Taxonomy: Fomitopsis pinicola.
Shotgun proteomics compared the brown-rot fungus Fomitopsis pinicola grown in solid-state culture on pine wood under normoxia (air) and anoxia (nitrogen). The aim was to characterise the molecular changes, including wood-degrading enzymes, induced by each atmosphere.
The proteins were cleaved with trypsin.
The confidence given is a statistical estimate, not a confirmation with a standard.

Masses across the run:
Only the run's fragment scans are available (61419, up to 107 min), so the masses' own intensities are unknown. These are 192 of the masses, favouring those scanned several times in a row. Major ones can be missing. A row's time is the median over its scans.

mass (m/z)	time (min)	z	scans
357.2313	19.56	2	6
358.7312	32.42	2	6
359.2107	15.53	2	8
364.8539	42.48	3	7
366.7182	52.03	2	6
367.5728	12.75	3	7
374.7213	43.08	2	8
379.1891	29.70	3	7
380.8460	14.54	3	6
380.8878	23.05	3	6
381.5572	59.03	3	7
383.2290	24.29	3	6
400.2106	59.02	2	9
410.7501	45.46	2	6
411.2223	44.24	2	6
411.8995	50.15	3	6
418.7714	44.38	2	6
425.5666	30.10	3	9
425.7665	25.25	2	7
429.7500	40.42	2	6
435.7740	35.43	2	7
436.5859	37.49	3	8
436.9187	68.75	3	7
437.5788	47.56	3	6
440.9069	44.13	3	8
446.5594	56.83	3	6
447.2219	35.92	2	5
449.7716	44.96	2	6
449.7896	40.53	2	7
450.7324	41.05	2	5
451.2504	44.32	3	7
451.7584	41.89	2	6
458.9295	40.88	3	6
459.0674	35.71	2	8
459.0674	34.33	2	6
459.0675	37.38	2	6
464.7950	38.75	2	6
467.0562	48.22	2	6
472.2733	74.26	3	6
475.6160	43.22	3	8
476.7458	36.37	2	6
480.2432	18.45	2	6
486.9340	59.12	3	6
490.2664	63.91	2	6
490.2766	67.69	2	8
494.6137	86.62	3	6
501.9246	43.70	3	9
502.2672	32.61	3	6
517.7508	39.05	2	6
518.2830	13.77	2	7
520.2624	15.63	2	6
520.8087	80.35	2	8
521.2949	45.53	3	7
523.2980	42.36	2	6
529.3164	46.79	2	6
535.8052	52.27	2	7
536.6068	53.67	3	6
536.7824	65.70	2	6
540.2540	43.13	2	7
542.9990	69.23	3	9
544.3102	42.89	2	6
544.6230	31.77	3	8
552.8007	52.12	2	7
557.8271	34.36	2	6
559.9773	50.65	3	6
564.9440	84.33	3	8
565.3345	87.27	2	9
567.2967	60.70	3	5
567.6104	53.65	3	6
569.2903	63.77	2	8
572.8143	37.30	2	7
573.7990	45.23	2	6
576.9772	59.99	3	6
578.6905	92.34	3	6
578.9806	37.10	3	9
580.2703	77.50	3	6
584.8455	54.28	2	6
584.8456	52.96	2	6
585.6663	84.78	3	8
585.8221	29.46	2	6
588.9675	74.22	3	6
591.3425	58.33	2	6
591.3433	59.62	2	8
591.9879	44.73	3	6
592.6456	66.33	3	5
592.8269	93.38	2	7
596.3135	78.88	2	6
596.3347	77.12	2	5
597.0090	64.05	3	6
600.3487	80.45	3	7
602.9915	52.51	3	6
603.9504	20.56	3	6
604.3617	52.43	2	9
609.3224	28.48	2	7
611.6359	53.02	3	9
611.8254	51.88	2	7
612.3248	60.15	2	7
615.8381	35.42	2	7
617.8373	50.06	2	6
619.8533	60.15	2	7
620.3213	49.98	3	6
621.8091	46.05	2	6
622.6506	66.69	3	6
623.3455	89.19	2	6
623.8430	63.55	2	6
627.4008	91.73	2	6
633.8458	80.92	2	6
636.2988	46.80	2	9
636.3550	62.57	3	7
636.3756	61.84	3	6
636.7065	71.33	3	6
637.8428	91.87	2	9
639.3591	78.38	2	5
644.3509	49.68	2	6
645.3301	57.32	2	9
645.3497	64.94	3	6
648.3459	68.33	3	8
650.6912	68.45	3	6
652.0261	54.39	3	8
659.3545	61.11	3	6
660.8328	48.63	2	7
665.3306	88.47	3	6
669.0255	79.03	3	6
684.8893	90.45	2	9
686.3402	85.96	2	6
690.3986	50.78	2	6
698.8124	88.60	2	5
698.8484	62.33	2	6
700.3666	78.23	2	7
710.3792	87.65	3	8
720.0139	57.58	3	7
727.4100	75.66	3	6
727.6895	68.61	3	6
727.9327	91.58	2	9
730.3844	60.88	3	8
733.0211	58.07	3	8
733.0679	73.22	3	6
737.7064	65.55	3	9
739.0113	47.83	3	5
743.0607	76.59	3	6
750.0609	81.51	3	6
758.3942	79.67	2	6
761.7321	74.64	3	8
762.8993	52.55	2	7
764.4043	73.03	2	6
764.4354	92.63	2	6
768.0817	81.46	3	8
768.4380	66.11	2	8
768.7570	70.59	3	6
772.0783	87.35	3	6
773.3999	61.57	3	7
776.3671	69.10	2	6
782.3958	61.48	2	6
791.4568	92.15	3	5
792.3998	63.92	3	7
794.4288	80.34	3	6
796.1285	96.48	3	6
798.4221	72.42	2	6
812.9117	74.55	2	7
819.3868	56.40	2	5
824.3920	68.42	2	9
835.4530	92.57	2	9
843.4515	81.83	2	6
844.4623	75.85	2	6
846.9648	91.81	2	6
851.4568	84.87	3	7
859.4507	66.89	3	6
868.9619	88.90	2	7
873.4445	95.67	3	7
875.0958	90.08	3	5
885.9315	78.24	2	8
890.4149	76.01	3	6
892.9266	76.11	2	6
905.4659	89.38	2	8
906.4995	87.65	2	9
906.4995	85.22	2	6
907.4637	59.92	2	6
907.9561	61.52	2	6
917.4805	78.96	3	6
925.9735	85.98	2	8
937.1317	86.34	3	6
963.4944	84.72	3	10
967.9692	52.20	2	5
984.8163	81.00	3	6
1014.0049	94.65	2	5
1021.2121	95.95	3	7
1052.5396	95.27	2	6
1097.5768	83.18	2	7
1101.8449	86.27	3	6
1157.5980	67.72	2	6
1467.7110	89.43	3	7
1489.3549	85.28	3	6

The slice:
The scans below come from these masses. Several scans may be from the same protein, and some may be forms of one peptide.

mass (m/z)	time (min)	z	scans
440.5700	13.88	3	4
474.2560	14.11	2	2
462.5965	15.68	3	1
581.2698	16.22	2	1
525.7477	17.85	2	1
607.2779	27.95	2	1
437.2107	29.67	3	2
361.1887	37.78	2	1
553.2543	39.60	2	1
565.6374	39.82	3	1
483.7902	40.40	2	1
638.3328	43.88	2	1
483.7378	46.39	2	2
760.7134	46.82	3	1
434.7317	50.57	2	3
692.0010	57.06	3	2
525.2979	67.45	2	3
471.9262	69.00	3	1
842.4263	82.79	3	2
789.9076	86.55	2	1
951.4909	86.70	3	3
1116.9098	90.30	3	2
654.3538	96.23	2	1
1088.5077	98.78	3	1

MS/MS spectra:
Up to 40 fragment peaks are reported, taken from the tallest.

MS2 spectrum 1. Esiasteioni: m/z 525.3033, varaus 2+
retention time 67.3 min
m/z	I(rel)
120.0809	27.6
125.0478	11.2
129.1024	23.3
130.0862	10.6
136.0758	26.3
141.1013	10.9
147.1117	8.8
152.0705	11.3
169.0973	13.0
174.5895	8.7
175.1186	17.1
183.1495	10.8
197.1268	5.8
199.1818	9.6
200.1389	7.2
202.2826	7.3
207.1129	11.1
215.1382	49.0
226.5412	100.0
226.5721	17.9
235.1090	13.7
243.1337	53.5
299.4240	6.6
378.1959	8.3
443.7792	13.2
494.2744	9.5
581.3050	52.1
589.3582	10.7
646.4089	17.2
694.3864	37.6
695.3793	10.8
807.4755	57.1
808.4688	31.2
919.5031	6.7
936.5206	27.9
Sequence: IELLSATFR (confidence 0.99)
Protein: J domain-containing protein (FOMPIDRAFT_1163660, S8E3M0, Fomitopsis schrenkii)
Fragment matches:
807.4755: y7
243.1337: b2
581.3050: y5
215.1382: a2
694.3864: y6
936.5206: y8
120.0809: imm. F
175.1186: y1
494.2744: y4
919.5031: y8-NH3

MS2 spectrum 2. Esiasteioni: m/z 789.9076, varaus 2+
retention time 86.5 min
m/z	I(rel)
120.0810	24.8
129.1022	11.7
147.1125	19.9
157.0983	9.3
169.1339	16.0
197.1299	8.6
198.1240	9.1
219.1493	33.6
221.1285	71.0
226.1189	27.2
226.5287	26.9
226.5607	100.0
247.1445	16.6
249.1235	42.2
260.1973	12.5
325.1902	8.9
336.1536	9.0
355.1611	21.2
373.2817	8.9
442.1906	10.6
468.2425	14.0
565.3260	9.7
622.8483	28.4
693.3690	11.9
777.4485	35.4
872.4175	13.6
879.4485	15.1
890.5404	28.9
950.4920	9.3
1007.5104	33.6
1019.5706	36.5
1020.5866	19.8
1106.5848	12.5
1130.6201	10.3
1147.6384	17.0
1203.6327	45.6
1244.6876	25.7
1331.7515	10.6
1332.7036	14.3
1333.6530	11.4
Sequence: FVEPVGAWFSQVGR (confidence 0.99)
Protein: NIPSNAP domain-containing protein (FOMPIDRAFT_1022459, S8EGZ4, Fomitopsis schrenkii)
Fragment matches:
1203.6327: y11
219.1493: a2
1007.5104: y9
120.0810: imm. F
247.1445: b2
879.4485: y7
1106.5848: y10
693.3690: y6
950.4920: y8
325.1902: int(PVGA)

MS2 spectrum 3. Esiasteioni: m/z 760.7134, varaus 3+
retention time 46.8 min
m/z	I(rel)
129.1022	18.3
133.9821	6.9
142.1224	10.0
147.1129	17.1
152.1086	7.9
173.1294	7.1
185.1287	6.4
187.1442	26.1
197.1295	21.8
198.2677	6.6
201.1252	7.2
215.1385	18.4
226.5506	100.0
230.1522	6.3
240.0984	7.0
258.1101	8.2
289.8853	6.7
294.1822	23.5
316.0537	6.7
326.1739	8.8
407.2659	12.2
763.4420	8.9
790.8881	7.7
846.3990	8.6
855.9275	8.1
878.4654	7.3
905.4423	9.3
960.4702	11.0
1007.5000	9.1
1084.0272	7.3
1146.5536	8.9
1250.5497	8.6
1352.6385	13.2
Sequence: LTEQVETKTNEEDEQVLFK (confidence 0.99)
Protein: RanBD1 domain-containing protein (FOMPIDRAFT_1026500, S8F3M4, Fomitopsis schrenkii)
Fragment matches:
187.1442: a2
294.1822: y2
197.1295: b2-H2O
215.1385: b2
129.1022: y1-H2O
147.1129: y1
407.2659: y3
960.4702: y16-NH3++
1007.5000: y8
763.4420: y6
326.1739: b3-H2O
846.3990: y14-H2O++
258.1101: int(EQ)
790.8881: y13++
878.4654: y7
1084.0272: y18++
240.0984: int(EQ-H2O)
230.1522: int(TK)

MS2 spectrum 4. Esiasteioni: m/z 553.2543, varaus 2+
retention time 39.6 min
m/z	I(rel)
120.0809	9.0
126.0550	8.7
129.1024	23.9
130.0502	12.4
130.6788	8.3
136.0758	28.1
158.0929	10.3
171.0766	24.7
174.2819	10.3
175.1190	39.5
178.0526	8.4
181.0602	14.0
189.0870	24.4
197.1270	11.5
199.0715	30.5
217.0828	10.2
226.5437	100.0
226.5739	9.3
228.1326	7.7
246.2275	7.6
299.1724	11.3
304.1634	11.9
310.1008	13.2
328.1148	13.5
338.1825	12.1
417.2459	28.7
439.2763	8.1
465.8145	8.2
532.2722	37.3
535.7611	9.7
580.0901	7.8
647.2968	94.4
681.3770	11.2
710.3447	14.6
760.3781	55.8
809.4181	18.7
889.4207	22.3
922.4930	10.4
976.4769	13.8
Sequence: ESELDDLER (confidence 0.99)
Protein: J domain-containing protein (FOMPIDRAFT_1163660, S8E3M0, Fomitopsis schrenkii)
Fragment matches:
647.2968: y5
760.3781: y6
175.1190: y1
532.2722: y4
199.0715: b2-H2O
417.2459: y3
189.0870: a2
889.4207: y7
976.4769: y8
328.1148: b3-H2O
304.1634: y2
158.0929: y1-NH3
217.0828: b2

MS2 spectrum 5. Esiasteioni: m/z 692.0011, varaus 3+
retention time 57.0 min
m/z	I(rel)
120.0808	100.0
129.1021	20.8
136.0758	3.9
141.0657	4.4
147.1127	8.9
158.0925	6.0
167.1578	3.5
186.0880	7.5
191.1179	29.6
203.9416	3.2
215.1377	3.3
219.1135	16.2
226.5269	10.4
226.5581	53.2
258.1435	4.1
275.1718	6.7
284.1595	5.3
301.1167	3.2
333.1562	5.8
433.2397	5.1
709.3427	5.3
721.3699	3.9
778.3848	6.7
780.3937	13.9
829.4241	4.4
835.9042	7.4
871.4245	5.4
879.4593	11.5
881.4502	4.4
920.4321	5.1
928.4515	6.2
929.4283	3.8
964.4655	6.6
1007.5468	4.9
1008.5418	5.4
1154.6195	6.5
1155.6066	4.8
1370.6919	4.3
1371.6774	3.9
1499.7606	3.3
Sequence: FANADNASEFKVAFESAQK (confidence 0.99)
Protein: RanBD1 domain-containing protein (FOMPIDRAFT_1026500, S8F3M4, Fomitopsis schrenkii)
Fragment matches:
120.0808: imm. F
191.1179: a2
129.1021: y1-H2O
219.1135: b2
780.3937: y7
879.4593: y8
147.1127: y1
186.0880: int(AN)
835.9042: y15++
275.1718: y2
778.3848: y14++
1154.6195: y10
928.4515: y17++
158.0925: int(AN-CO)
333.1562: b3
871.4245: y16++
1008.5418: y9 13C
709.3427: y6
433.2397: y4
1007.5468: y9
1370.6919: y12
258.1435: y2-NH3
721.3699: y13++
301.1167: int(NAD)

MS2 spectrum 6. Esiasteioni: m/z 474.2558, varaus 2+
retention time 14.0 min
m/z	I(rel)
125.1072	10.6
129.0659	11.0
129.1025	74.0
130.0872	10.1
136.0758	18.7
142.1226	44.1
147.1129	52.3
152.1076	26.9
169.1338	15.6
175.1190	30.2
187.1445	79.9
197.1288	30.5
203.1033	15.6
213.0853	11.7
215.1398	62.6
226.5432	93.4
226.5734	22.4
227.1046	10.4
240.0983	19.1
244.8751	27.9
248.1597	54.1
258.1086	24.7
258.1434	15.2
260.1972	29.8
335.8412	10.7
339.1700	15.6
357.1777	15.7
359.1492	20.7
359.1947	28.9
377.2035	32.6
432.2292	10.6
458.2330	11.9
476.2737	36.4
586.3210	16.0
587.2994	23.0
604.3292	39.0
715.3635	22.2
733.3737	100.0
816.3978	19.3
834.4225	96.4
Sequence: LTEQVETK (confidence 0.99)
Protein: RanBD1 domain-containing protein (FOMPIDRAFT_1026500, S8F3M4, Fomitopsis schrenkii)
Fragment matches:
733.3737: y6
834.4225: y7
187.1445: a2
129.1025: y1-H2O
215.1398: b2
248.1597: y2
147.1129: y1
604.3292: y5
476.2737: y4
377.2035: y3
197.1288: b2-H2O
359.1947: y3-H2O
258.1086: int(EQ)
587.2994: y5-NH3
715.3635: y6-H2O
240.0983: int(EQ-H2O)
586.3210: y5-H2O
357.1777: int(EQV)
130.0872: y1-NH3

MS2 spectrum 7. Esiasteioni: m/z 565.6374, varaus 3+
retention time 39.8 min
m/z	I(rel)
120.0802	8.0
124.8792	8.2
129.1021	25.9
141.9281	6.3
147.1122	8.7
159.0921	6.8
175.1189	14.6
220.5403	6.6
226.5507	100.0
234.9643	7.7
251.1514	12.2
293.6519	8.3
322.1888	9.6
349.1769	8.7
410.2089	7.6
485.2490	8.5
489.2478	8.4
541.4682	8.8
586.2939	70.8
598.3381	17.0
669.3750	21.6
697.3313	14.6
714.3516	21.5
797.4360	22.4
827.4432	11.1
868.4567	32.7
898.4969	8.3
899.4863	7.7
Sequence: LHAYLAQAIQPGQER (confidence 0.99)
Protein: J domain-containing protein (FOMPIDRAFT_1163660, S8E3M0, Fomitopsis schrenkii)
Fragment matches:
586.2939: y5
868.4567: b8
797.4360: b7
669.3750: b6
714.3516: y6
598.3381: b5
175.1189: y1
697.3313: y6-NH3
251.1514: b2
827.4432: y7
322.1888: b3
485.2490: b4
489.2478: y4
293.6519: y5++

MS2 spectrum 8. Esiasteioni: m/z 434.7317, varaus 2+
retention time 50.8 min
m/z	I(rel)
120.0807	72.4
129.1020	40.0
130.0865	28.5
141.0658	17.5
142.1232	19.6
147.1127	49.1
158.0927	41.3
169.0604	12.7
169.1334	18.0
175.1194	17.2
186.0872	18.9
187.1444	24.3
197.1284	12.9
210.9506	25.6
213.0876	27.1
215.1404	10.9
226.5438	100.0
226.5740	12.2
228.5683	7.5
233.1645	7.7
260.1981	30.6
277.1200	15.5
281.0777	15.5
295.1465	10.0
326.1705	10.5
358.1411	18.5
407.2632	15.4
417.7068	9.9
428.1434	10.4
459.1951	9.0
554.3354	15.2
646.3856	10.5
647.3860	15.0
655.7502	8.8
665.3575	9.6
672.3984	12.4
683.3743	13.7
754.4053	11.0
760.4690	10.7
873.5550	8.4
Sequence: NAEFFLK (confidence 0.99)
Protein: rRNA 2'-O-methyltransferase fibrillarin (FOMPIDRAFT_1168642, S8DS06, Fomitopsis schrenkii)
Fragment matches:
120.0807: imm. F
147.1127: y1
158.0927: a2
129.1020: y1-H2O
260.1981: y2
130.0865: y1-NH3
186.0872: b2
407.2632: y3
554.3354: y4
683.3743: y5
169.0604: b2-NH3
754.4053: y6
665.3575: y5-H2O

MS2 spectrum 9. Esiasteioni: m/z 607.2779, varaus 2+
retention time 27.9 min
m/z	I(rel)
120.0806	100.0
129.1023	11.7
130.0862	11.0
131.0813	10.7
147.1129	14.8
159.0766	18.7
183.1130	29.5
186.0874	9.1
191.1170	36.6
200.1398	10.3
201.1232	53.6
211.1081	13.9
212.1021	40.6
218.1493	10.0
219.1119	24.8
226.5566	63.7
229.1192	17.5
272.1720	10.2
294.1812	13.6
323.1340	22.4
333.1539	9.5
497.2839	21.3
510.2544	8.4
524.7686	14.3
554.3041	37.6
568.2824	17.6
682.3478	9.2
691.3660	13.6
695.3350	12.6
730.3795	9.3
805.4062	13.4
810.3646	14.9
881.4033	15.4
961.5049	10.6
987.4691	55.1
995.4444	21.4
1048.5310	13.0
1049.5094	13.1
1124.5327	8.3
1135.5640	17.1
Relative to scan 5, this peptide measures about 860.44 Da lighter. The peaks in common include scan 5's b2, b3 and y1. Shifted by that mass: scan 5's y10 to 294.1812 (y2 here), y12 to 510.2544 (y4 here).
Sequence: FANADNASEFK (confidence 0.99)
Protein: RanBD1 domain-containing protein (FOMPIDRAFT_1026500, S8F3M4, Fomitopsis schrenkii)
Fragment matches:
120.0806: imm. F
191.1170: a2
219.1119: b2
995.4444: y9
881.4033: y8
810.3646: y7
147.1129: y1
294.1812: y2
695.3350: y6
129.1023: y1-H2O
130.0862: y1-NH3
333.1539: b3
510.2544: y4
Further peaks fit a co-eluting peptide: EVEPNLSSGVNHGPGAPR/3 at m/z 606.30, with b2 229.1192, y2 272.1720, y5 497.2839, y6 554.3041, y7 691.3660, y8 805.4062, y11 1048.5310, y12 1135.5640

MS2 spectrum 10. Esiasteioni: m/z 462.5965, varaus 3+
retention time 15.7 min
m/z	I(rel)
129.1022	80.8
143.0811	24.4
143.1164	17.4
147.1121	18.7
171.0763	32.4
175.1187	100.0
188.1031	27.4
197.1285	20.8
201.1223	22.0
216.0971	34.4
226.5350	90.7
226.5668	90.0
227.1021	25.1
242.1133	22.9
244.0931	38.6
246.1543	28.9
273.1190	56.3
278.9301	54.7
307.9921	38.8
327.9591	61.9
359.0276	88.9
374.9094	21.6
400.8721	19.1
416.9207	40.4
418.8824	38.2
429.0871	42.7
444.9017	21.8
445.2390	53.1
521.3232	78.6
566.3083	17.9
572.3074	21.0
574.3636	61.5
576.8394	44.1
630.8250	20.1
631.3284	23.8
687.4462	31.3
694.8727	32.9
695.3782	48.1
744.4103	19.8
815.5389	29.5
Sequence: NTEPEKLSAIRK (confidence 0.99)
Protein: HMG box domain-containing protein (FOMPIDRAFT_1026247, S8F603, Fomitopsis schrenkii)
Fragment matches:
129.1022: y1-H2O
521.3232: y9++
574.3636: y5
576.8394: y10-H2O++
216.0971: b2
687.4462: y6
815.5389: y7
188.1031: a2
147.1121: y1

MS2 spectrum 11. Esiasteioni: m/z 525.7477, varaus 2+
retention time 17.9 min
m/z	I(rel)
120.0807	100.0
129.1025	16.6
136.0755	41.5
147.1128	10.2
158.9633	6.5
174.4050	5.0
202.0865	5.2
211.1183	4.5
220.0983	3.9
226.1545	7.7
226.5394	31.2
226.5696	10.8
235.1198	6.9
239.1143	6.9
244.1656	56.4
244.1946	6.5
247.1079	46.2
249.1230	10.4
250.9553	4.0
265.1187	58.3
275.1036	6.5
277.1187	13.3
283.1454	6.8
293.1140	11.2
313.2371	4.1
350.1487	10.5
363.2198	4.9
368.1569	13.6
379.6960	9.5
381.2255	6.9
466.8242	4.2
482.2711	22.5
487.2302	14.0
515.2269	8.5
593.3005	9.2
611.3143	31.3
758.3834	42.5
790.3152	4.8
Sequence: EYFETHPK (confidence 0.99)
Protein: HMG box domain-containing protein (FOMPIDRAFT_1026247, S8F603, Fomitopsis schrenkii)
Fragment matches:
120.0807: imm. F
265.1187: a2
244.1656: y2
758.3834: y6
136.0755: imm. Y
611.3143: y5
482.2711: y4
129.1025: y1-H2O
368.1569: int(ETH)
277.1187: int(FE)
293.1140: b2
350.1487: int(ETH-H2O)
249.1230: int(FE-CO)
147.1128: y1
379.6960: y6++
593.3005: y5-H2O
515.2269: int(FETH)
226.1545: y2-H2O
239.1143: int(TH)
381.2255: y3
235.1198: int(HP)
275.1036: b2-H2O
211.1183: int(TH-CO)

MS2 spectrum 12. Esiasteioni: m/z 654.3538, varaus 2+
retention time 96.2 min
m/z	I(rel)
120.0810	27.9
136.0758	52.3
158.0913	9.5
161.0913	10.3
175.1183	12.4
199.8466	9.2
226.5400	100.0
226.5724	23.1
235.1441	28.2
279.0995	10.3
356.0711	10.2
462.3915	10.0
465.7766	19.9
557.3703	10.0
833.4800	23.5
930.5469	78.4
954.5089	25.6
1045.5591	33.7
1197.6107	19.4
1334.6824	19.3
Sequence: VYDPFEVLGLR (confidence 0.99)
Protein: J domain-containing protein (FOMPIDRAFT_1163660, S8E3M0, Fomitopsis schrenkii)
Fragment matches:
930.5469: y8
136.0758: imm. Y
1045.5591: y9
235.1441: a2
120.0810: imm. F
833.4800: y7
465.7766: y8++
175.1183: y1
557.3703: y5
158.0913: y1-NH3

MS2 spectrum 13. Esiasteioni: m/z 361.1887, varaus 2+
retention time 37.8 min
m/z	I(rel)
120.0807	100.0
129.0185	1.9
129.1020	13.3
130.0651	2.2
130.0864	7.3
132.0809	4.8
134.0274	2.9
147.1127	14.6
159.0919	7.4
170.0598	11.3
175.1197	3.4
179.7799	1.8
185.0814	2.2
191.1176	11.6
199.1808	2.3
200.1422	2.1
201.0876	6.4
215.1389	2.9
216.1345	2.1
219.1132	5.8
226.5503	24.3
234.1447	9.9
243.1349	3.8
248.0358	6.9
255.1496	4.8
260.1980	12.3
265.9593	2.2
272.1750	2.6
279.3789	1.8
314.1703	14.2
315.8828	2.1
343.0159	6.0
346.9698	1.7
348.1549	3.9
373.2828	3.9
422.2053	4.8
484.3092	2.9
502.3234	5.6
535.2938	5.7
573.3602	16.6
Sequence: no reliable match

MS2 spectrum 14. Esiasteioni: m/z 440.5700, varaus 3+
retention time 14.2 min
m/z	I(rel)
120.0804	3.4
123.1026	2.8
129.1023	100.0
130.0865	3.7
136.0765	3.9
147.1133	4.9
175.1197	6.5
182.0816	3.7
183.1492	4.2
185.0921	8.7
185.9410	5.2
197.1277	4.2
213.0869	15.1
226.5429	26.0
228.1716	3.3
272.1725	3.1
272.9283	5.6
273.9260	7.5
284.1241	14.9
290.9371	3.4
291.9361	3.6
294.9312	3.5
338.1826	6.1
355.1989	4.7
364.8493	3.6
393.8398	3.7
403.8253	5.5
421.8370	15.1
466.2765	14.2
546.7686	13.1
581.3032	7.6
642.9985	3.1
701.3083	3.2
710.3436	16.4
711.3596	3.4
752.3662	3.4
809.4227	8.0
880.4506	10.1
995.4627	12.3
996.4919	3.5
Sequence: VKPDAVEDYRK (confidence 0.99)
Protein: NIPSNAP domain-containing protein (FOMPIDRAFT_1022459, S8EGZ4, Fomitopsis schrenkii)
Fragment matches:
129.1023: y1-H2O
710.3436: y5
284.1241: int(PDA)
466.2765: y3
546.7686: y9++
995.4627: y8
880.4506: y7
809.4227: y6
581.3032: y4
147.1133: y1
136.0765: imm. Y
130.0865: y1-NH3
364.8493: y9+++
228.1716: b2

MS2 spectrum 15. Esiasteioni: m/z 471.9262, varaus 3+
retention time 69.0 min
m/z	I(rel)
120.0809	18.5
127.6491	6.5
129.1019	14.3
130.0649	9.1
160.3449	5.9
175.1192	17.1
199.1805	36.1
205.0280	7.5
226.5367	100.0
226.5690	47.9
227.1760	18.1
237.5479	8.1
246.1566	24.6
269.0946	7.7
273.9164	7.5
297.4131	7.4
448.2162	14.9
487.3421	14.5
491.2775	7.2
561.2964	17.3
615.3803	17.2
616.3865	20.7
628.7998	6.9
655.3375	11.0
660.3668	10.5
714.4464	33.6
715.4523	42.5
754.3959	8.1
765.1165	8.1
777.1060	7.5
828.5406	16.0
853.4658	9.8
Sequence: KPGWWVVLSDAR (confidence 0.99)
Protein: J domain-containing protein (FOMPIDRAFT_1163660, S8E3M0, Fomitopsis schrenkii)
Fragment matches:
246.1566: y2
561.2964: y5
175.1192: y1
448.2162: y4
655.3375: b5
660.3668: y6
853.4658: b7
754.3959: b6

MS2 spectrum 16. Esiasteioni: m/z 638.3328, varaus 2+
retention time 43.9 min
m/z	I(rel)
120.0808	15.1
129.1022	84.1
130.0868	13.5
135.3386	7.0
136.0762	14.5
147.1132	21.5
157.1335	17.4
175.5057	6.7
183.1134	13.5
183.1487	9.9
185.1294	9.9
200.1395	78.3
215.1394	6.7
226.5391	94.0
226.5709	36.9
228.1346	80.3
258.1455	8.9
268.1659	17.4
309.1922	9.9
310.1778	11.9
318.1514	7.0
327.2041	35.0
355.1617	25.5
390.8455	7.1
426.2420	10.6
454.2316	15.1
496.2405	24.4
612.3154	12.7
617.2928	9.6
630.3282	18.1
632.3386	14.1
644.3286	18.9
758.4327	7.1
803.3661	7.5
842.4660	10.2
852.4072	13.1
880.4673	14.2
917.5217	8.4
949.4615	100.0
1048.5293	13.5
Sequence: NLVPGEAVYGEK (confidence 0.90)
Protein: rRNA 2'-O-methyltransferase fibrillarin (FOMPIDRAFT_1168642, S8DS06, Fomitopsis schrenkii)
Fragment matches:
949.4615: y9
129.1022: y1-H2O
228.1346: b2
200.1395: a2
327.2041: b3
355.1617: int(PGEA)
496.2405: y4
147.1132: y1
454.2316: int(PGEAV)
136.0762: imm. Y
130.0868: y1-NH3
1048.5293: y10
852.4072: y8
310.1778: b3-NH3
309.1922: b3-H2O
617.2928: int(PGEAVY)
258.1455: y2-H2O

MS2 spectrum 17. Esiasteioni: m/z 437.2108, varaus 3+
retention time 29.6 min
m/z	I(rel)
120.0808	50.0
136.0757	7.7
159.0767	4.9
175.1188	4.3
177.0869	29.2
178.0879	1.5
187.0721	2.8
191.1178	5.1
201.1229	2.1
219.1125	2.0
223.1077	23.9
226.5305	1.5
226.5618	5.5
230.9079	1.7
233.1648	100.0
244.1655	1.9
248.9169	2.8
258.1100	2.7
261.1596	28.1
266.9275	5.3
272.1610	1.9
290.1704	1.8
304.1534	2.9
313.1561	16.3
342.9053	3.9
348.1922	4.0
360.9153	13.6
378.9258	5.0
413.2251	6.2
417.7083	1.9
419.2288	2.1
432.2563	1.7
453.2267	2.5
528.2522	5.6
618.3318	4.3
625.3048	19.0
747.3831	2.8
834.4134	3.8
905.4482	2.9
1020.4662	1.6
Sequence: FAADASEWKER (confidence 0.99)
Protein: RanBD1 domain-containing protein (FOMPIDRAFT_1026500, S8F3M4, Fomitopsis schrenkii)
Fragment matches:
120.0808: imm. F
191.1178: a2
175.1188: y1
618.3318: y4
834.4134: y6
905.4482: y7
747.3831: y5
258.1100: int(AAD)
453.2267: y7++
219.1125: b2
417.7083: y6++
432.2563: y3
1020.4662: y8

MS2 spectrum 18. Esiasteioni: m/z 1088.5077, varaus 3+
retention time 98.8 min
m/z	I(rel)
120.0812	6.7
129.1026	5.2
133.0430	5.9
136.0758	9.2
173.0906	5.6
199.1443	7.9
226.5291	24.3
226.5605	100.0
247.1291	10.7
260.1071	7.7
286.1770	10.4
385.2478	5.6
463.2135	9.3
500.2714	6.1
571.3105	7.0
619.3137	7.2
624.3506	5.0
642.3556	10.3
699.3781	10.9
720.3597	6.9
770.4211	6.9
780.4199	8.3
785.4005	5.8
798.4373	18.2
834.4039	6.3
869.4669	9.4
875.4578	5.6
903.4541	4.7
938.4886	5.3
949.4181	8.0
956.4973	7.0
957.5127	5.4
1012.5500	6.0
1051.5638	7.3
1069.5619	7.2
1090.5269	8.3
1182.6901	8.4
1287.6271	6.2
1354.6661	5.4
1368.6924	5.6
Sequence: M[Oxidation]APLGLWLEMEIGITGGEEDGVDNTGVDNSK (confidence 0.40); else MAPLGLWLEM[Oxidation]EIGITGGEEDGVDNTGVDNSK (confidence 0.15)
Same sequence; the site is what is uncertain.
Protein: Fructose-bisphosphate aldolase (DAEQUDRAFT_805213, A0A165LNJ1, Daedalea quercina), if the peptide is right
Fragment matches (best match):
463.2135: y4
949.4181: y9
619.3137: y6
720.3597: y7
834.4039: y8
1287.6271: b11
785.4005: b7
129.1026: y1-H2O

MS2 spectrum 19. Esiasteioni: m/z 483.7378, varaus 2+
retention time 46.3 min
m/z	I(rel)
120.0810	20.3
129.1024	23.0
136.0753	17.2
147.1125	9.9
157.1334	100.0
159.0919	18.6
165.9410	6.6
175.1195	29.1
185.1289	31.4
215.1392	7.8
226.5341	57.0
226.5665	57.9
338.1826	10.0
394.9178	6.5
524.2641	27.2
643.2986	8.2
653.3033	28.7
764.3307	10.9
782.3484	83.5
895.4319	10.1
Sequence: ALEEWYR (confidence 0.99)
Protein: HMG box domain-containing protein (FOMPIDRAFT_1026247, S8F603, Fomitopsis schrenkii)
Fragment matches:
157.1334: a2
782.3484: y5
185.1289: b2
175.1195: y1
653.3033: y4
524.2641: y3
159.0919: imm. W
136.0753: imm. Y
764.3307: y5-H2O
895.4319: y6
338.1826: y2

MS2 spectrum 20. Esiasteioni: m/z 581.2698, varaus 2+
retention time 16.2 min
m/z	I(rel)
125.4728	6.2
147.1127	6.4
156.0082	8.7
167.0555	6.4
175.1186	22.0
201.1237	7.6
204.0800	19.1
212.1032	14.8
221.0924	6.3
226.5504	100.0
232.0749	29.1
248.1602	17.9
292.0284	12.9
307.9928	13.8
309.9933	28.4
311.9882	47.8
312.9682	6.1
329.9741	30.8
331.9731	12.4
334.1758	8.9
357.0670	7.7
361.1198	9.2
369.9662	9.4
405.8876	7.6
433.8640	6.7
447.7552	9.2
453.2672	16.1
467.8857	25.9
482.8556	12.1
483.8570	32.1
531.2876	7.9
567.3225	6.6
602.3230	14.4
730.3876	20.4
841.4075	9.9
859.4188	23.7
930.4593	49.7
Sequence: AC[Carbamidomethyl]AEQAENIR (confidence 0.99)
Protein: J domain-containing protein (FOMPIDRAFT_1163660, S8E3M0, Fomitopsis schrenkii)
Fragment matches:
930.4593: y8
232.0749: b2
859.4188: y7
175.1186: y1
730.3876: y6
204.0800: a2
602.3230: y5
841.4075: y7-H2O
361.1198: int(C[Carbamidomethyl]AE)
531.2876: y4

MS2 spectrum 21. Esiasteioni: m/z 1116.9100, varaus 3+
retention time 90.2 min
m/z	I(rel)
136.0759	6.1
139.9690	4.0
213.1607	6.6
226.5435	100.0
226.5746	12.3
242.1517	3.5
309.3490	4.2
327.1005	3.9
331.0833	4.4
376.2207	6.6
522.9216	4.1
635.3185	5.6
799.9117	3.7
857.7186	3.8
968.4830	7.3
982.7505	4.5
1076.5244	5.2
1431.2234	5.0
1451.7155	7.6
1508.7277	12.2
Sequence: VLYLGAASGTSVSHVADIVGPEGTVYAVEFSPR (confidence 0.60)
Protein: rRNA 2'-O-methyltransferase fibrillarin (FOMPIDRAFT_1168642, S8DS06, Fomitopsis schrenkii), if the peptide is right
Fragment matches:
1508.7277: y14
1451.7155: y13
968.4830: y8
376.2207: b3
213.1607: b2
136.0759: imm. Y
635.3185: y5
242.1517: int(LGA)

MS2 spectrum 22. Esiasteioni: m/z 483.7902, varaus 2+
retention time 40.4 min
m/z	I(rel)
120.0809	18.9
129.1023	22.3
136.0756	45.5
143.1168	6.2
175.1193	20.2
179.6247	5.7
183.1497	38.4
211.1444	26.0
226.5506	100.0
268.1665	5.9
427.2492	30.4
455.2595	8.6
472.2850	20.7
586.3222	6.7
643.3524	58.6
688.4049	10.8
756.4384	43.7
Sequence: LPIGNPSLR (confidence 0.99)
Protein: J domain-containing protein (FOMPIDRAFT_1163660, S8E3M0, Fomitopsis schrenkii)
Fragment matches:
643.3524: y6
756.4384: y7
183.1497: a2
427.2492: y8++
211.1444: b2
472.2850: y4
175.1193: y1
455.2595: y4-NH3
268.1665: int(PIG)

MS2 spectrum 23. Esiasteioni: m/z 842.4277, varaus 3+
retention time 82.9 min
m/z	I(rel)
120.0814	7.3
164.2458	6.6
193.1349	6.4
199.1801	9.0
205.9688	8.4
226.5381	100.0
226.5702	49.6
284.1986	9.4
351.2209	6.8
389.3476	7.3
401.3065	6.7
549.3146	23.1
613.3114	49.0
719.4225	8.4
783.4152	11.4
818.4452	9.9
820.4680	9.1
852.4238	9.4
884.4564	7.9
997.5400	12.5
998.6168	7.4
Sequence: not identified

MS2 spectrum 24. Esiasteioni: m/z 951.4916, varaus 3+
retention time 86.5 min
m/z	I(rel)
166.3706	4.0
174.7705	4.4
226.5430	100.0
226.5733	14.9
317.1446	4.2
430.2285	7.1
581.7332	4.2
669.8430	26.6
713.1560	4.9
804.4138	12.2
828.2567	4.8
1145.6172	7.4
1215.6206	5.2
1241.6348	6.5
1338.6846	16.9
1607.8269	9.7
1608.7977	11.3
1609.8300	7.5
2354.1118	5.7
Sequence: TSQLNQEFAILPTAPPHSEGGIFELR (confidence 0.60)
Protein: NIPSNAP domain-containing protein (FOMPIDRAFT_1022459, S8EGZ4, Fomitopsis schrenkii), if the peptide is right
Fragment matches:
669.8430: y12++
1338.6846: y12
804.4138: y15++
1607.8269: y15
430.2285: b4
1241.6348: y11
317.1446: b3

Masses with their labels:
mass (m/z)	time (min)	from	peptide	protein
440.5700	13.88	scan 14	VKPDAVEDYRK	NIPSNAP domain-containing protein (S8EGZ4)
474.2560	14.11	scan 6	LTEQVETK	RanBD1 domain-containing protein (S8F3M4)
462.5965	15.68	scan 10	NTEPEKLSAIRK	HMG box domain-containing protein (S8F603)
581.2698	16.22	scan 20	AC[Carbamidomethyl]AEQAENIR	J domain-containing protein (S8E3M0)
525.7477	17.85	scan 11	EYFETHPK	HMG box domain-containing protein (S8F603)
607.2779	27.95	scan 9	FANADNASEFK	RanBD1 domain-containing protein (S8F3M4)
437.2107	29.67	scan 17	FAADASEWKER	RanBD1 domain-containing protein (S8F3M4)
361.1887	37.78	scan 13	unknown	-
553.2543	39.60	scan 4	ESELDDLER	J domain-containing protein (S8E3M0)
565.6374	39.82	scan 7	LHAYLAQAIQPGQER	J domain-containing protein (S8E3M0)
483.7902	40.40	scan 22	LPIGNPSLR	J domain-containing protein (S8E3M0)
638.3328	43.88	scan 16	NLVPGEAVYGEK	rRNA 2'-O-methyltransferase fibrillarin (S8DS06)
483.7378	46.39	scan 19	ALEEWYR	HMG box domain-containing protein (S8F603)
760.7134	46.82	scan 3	LTEQVETKTNEEDEQVLFK	RanBD1 domain-containing protein (S8F3M4)
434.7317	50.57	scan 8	NAEFFLK	rRNA 2'-O-methyltransferase fibrillarin (S8DS06)
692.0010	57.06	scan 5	FANADNASEFKVAFESAQK	RanBD1 domain-containing protein (S8F3M4)
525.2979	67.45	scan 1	IELLSATFR	J domain-containing protein (S8E3M0)
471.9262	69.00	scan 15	KPGWWVVLSDAR	J domain-containing protein (S8E3M0)
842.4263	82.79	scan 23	unknown	-
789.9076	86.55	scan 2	FVEPVGAWFSQVGR	NIPSNAP domain-containing protein (S8EGZ4)
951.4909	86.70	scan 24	TSQLNQEFAILPTAPPHSEGGIFELR (uncertain)	NIPSNAP domain-containing protein (S8EGZ4), if the peptide is right
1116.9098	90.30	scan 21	VLYLGAASGTSVSHVADIVGPEGTVYAVEFSPR (uncertain)	rRNA 2'-O-methyltransferase fibrillarin (S8DS06), if the peptide is right
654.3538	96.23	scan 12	VYDPFEVLGLR	J domain-containing protein (S8E3M0)
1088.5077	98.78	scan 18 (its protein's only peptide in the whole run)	M[Oxidation]APLGLWLEMEIGITGGEEDGVDNTGVDNSK (only a guess)	Fructose-bisphosphate aldolase (A0A165LNJ1), if the peptide is right (rests on one peptide)

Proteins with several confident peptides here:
- Scans 1, 4, 7, 12, 15, 20 and 22: 7 peptides of J domain-containing protein (FOMPIDRAFT_1163660, S8E3M0, Fomitopsis schrenkii). These scans cover residues 49-58, 100-110, 272-280, 321-329, 365-379, 435-443 and 521-532 of its 659 residues.
- Scans 2 and 14: 2 peptides of NIPSNAP domain-containing protein (FOMPIDRAFT_1022459, S8EGZ4, Fomitopsis schrenkii). These scans cover residues 65-75 and 198-211 of its 268 residues. Scan 24 may belong here too.
- Scans 3, 5, 6, 9 and 17: 5 peptides of RanBD1 domain-containing protein (FOMPIDRAFT_1026500, S8F3M4, Fomitopsis schrenkii). These scans cover residues 25-43, 51-61 and 133-151 of its 205 residues.
- Scans 8 and 16: 2 peptides of rRNA 2'-O-methyltransferase fibrillarin (FOMPIDRAFT_1168642, S8DS06, Fomitopsis schrenkii). These scans cover residues 108-119 and 249-255 of its 317 residues. Scan 21 may belong here too.
- Scans 10, 11 and 19: 3 peptides of HMG box domain-containing protein (FOMPIDRAFT_1026247, S8F603, Fomitopsis schrenkii). These scans cover residues 127-134 and 177-195 of its 279 residues.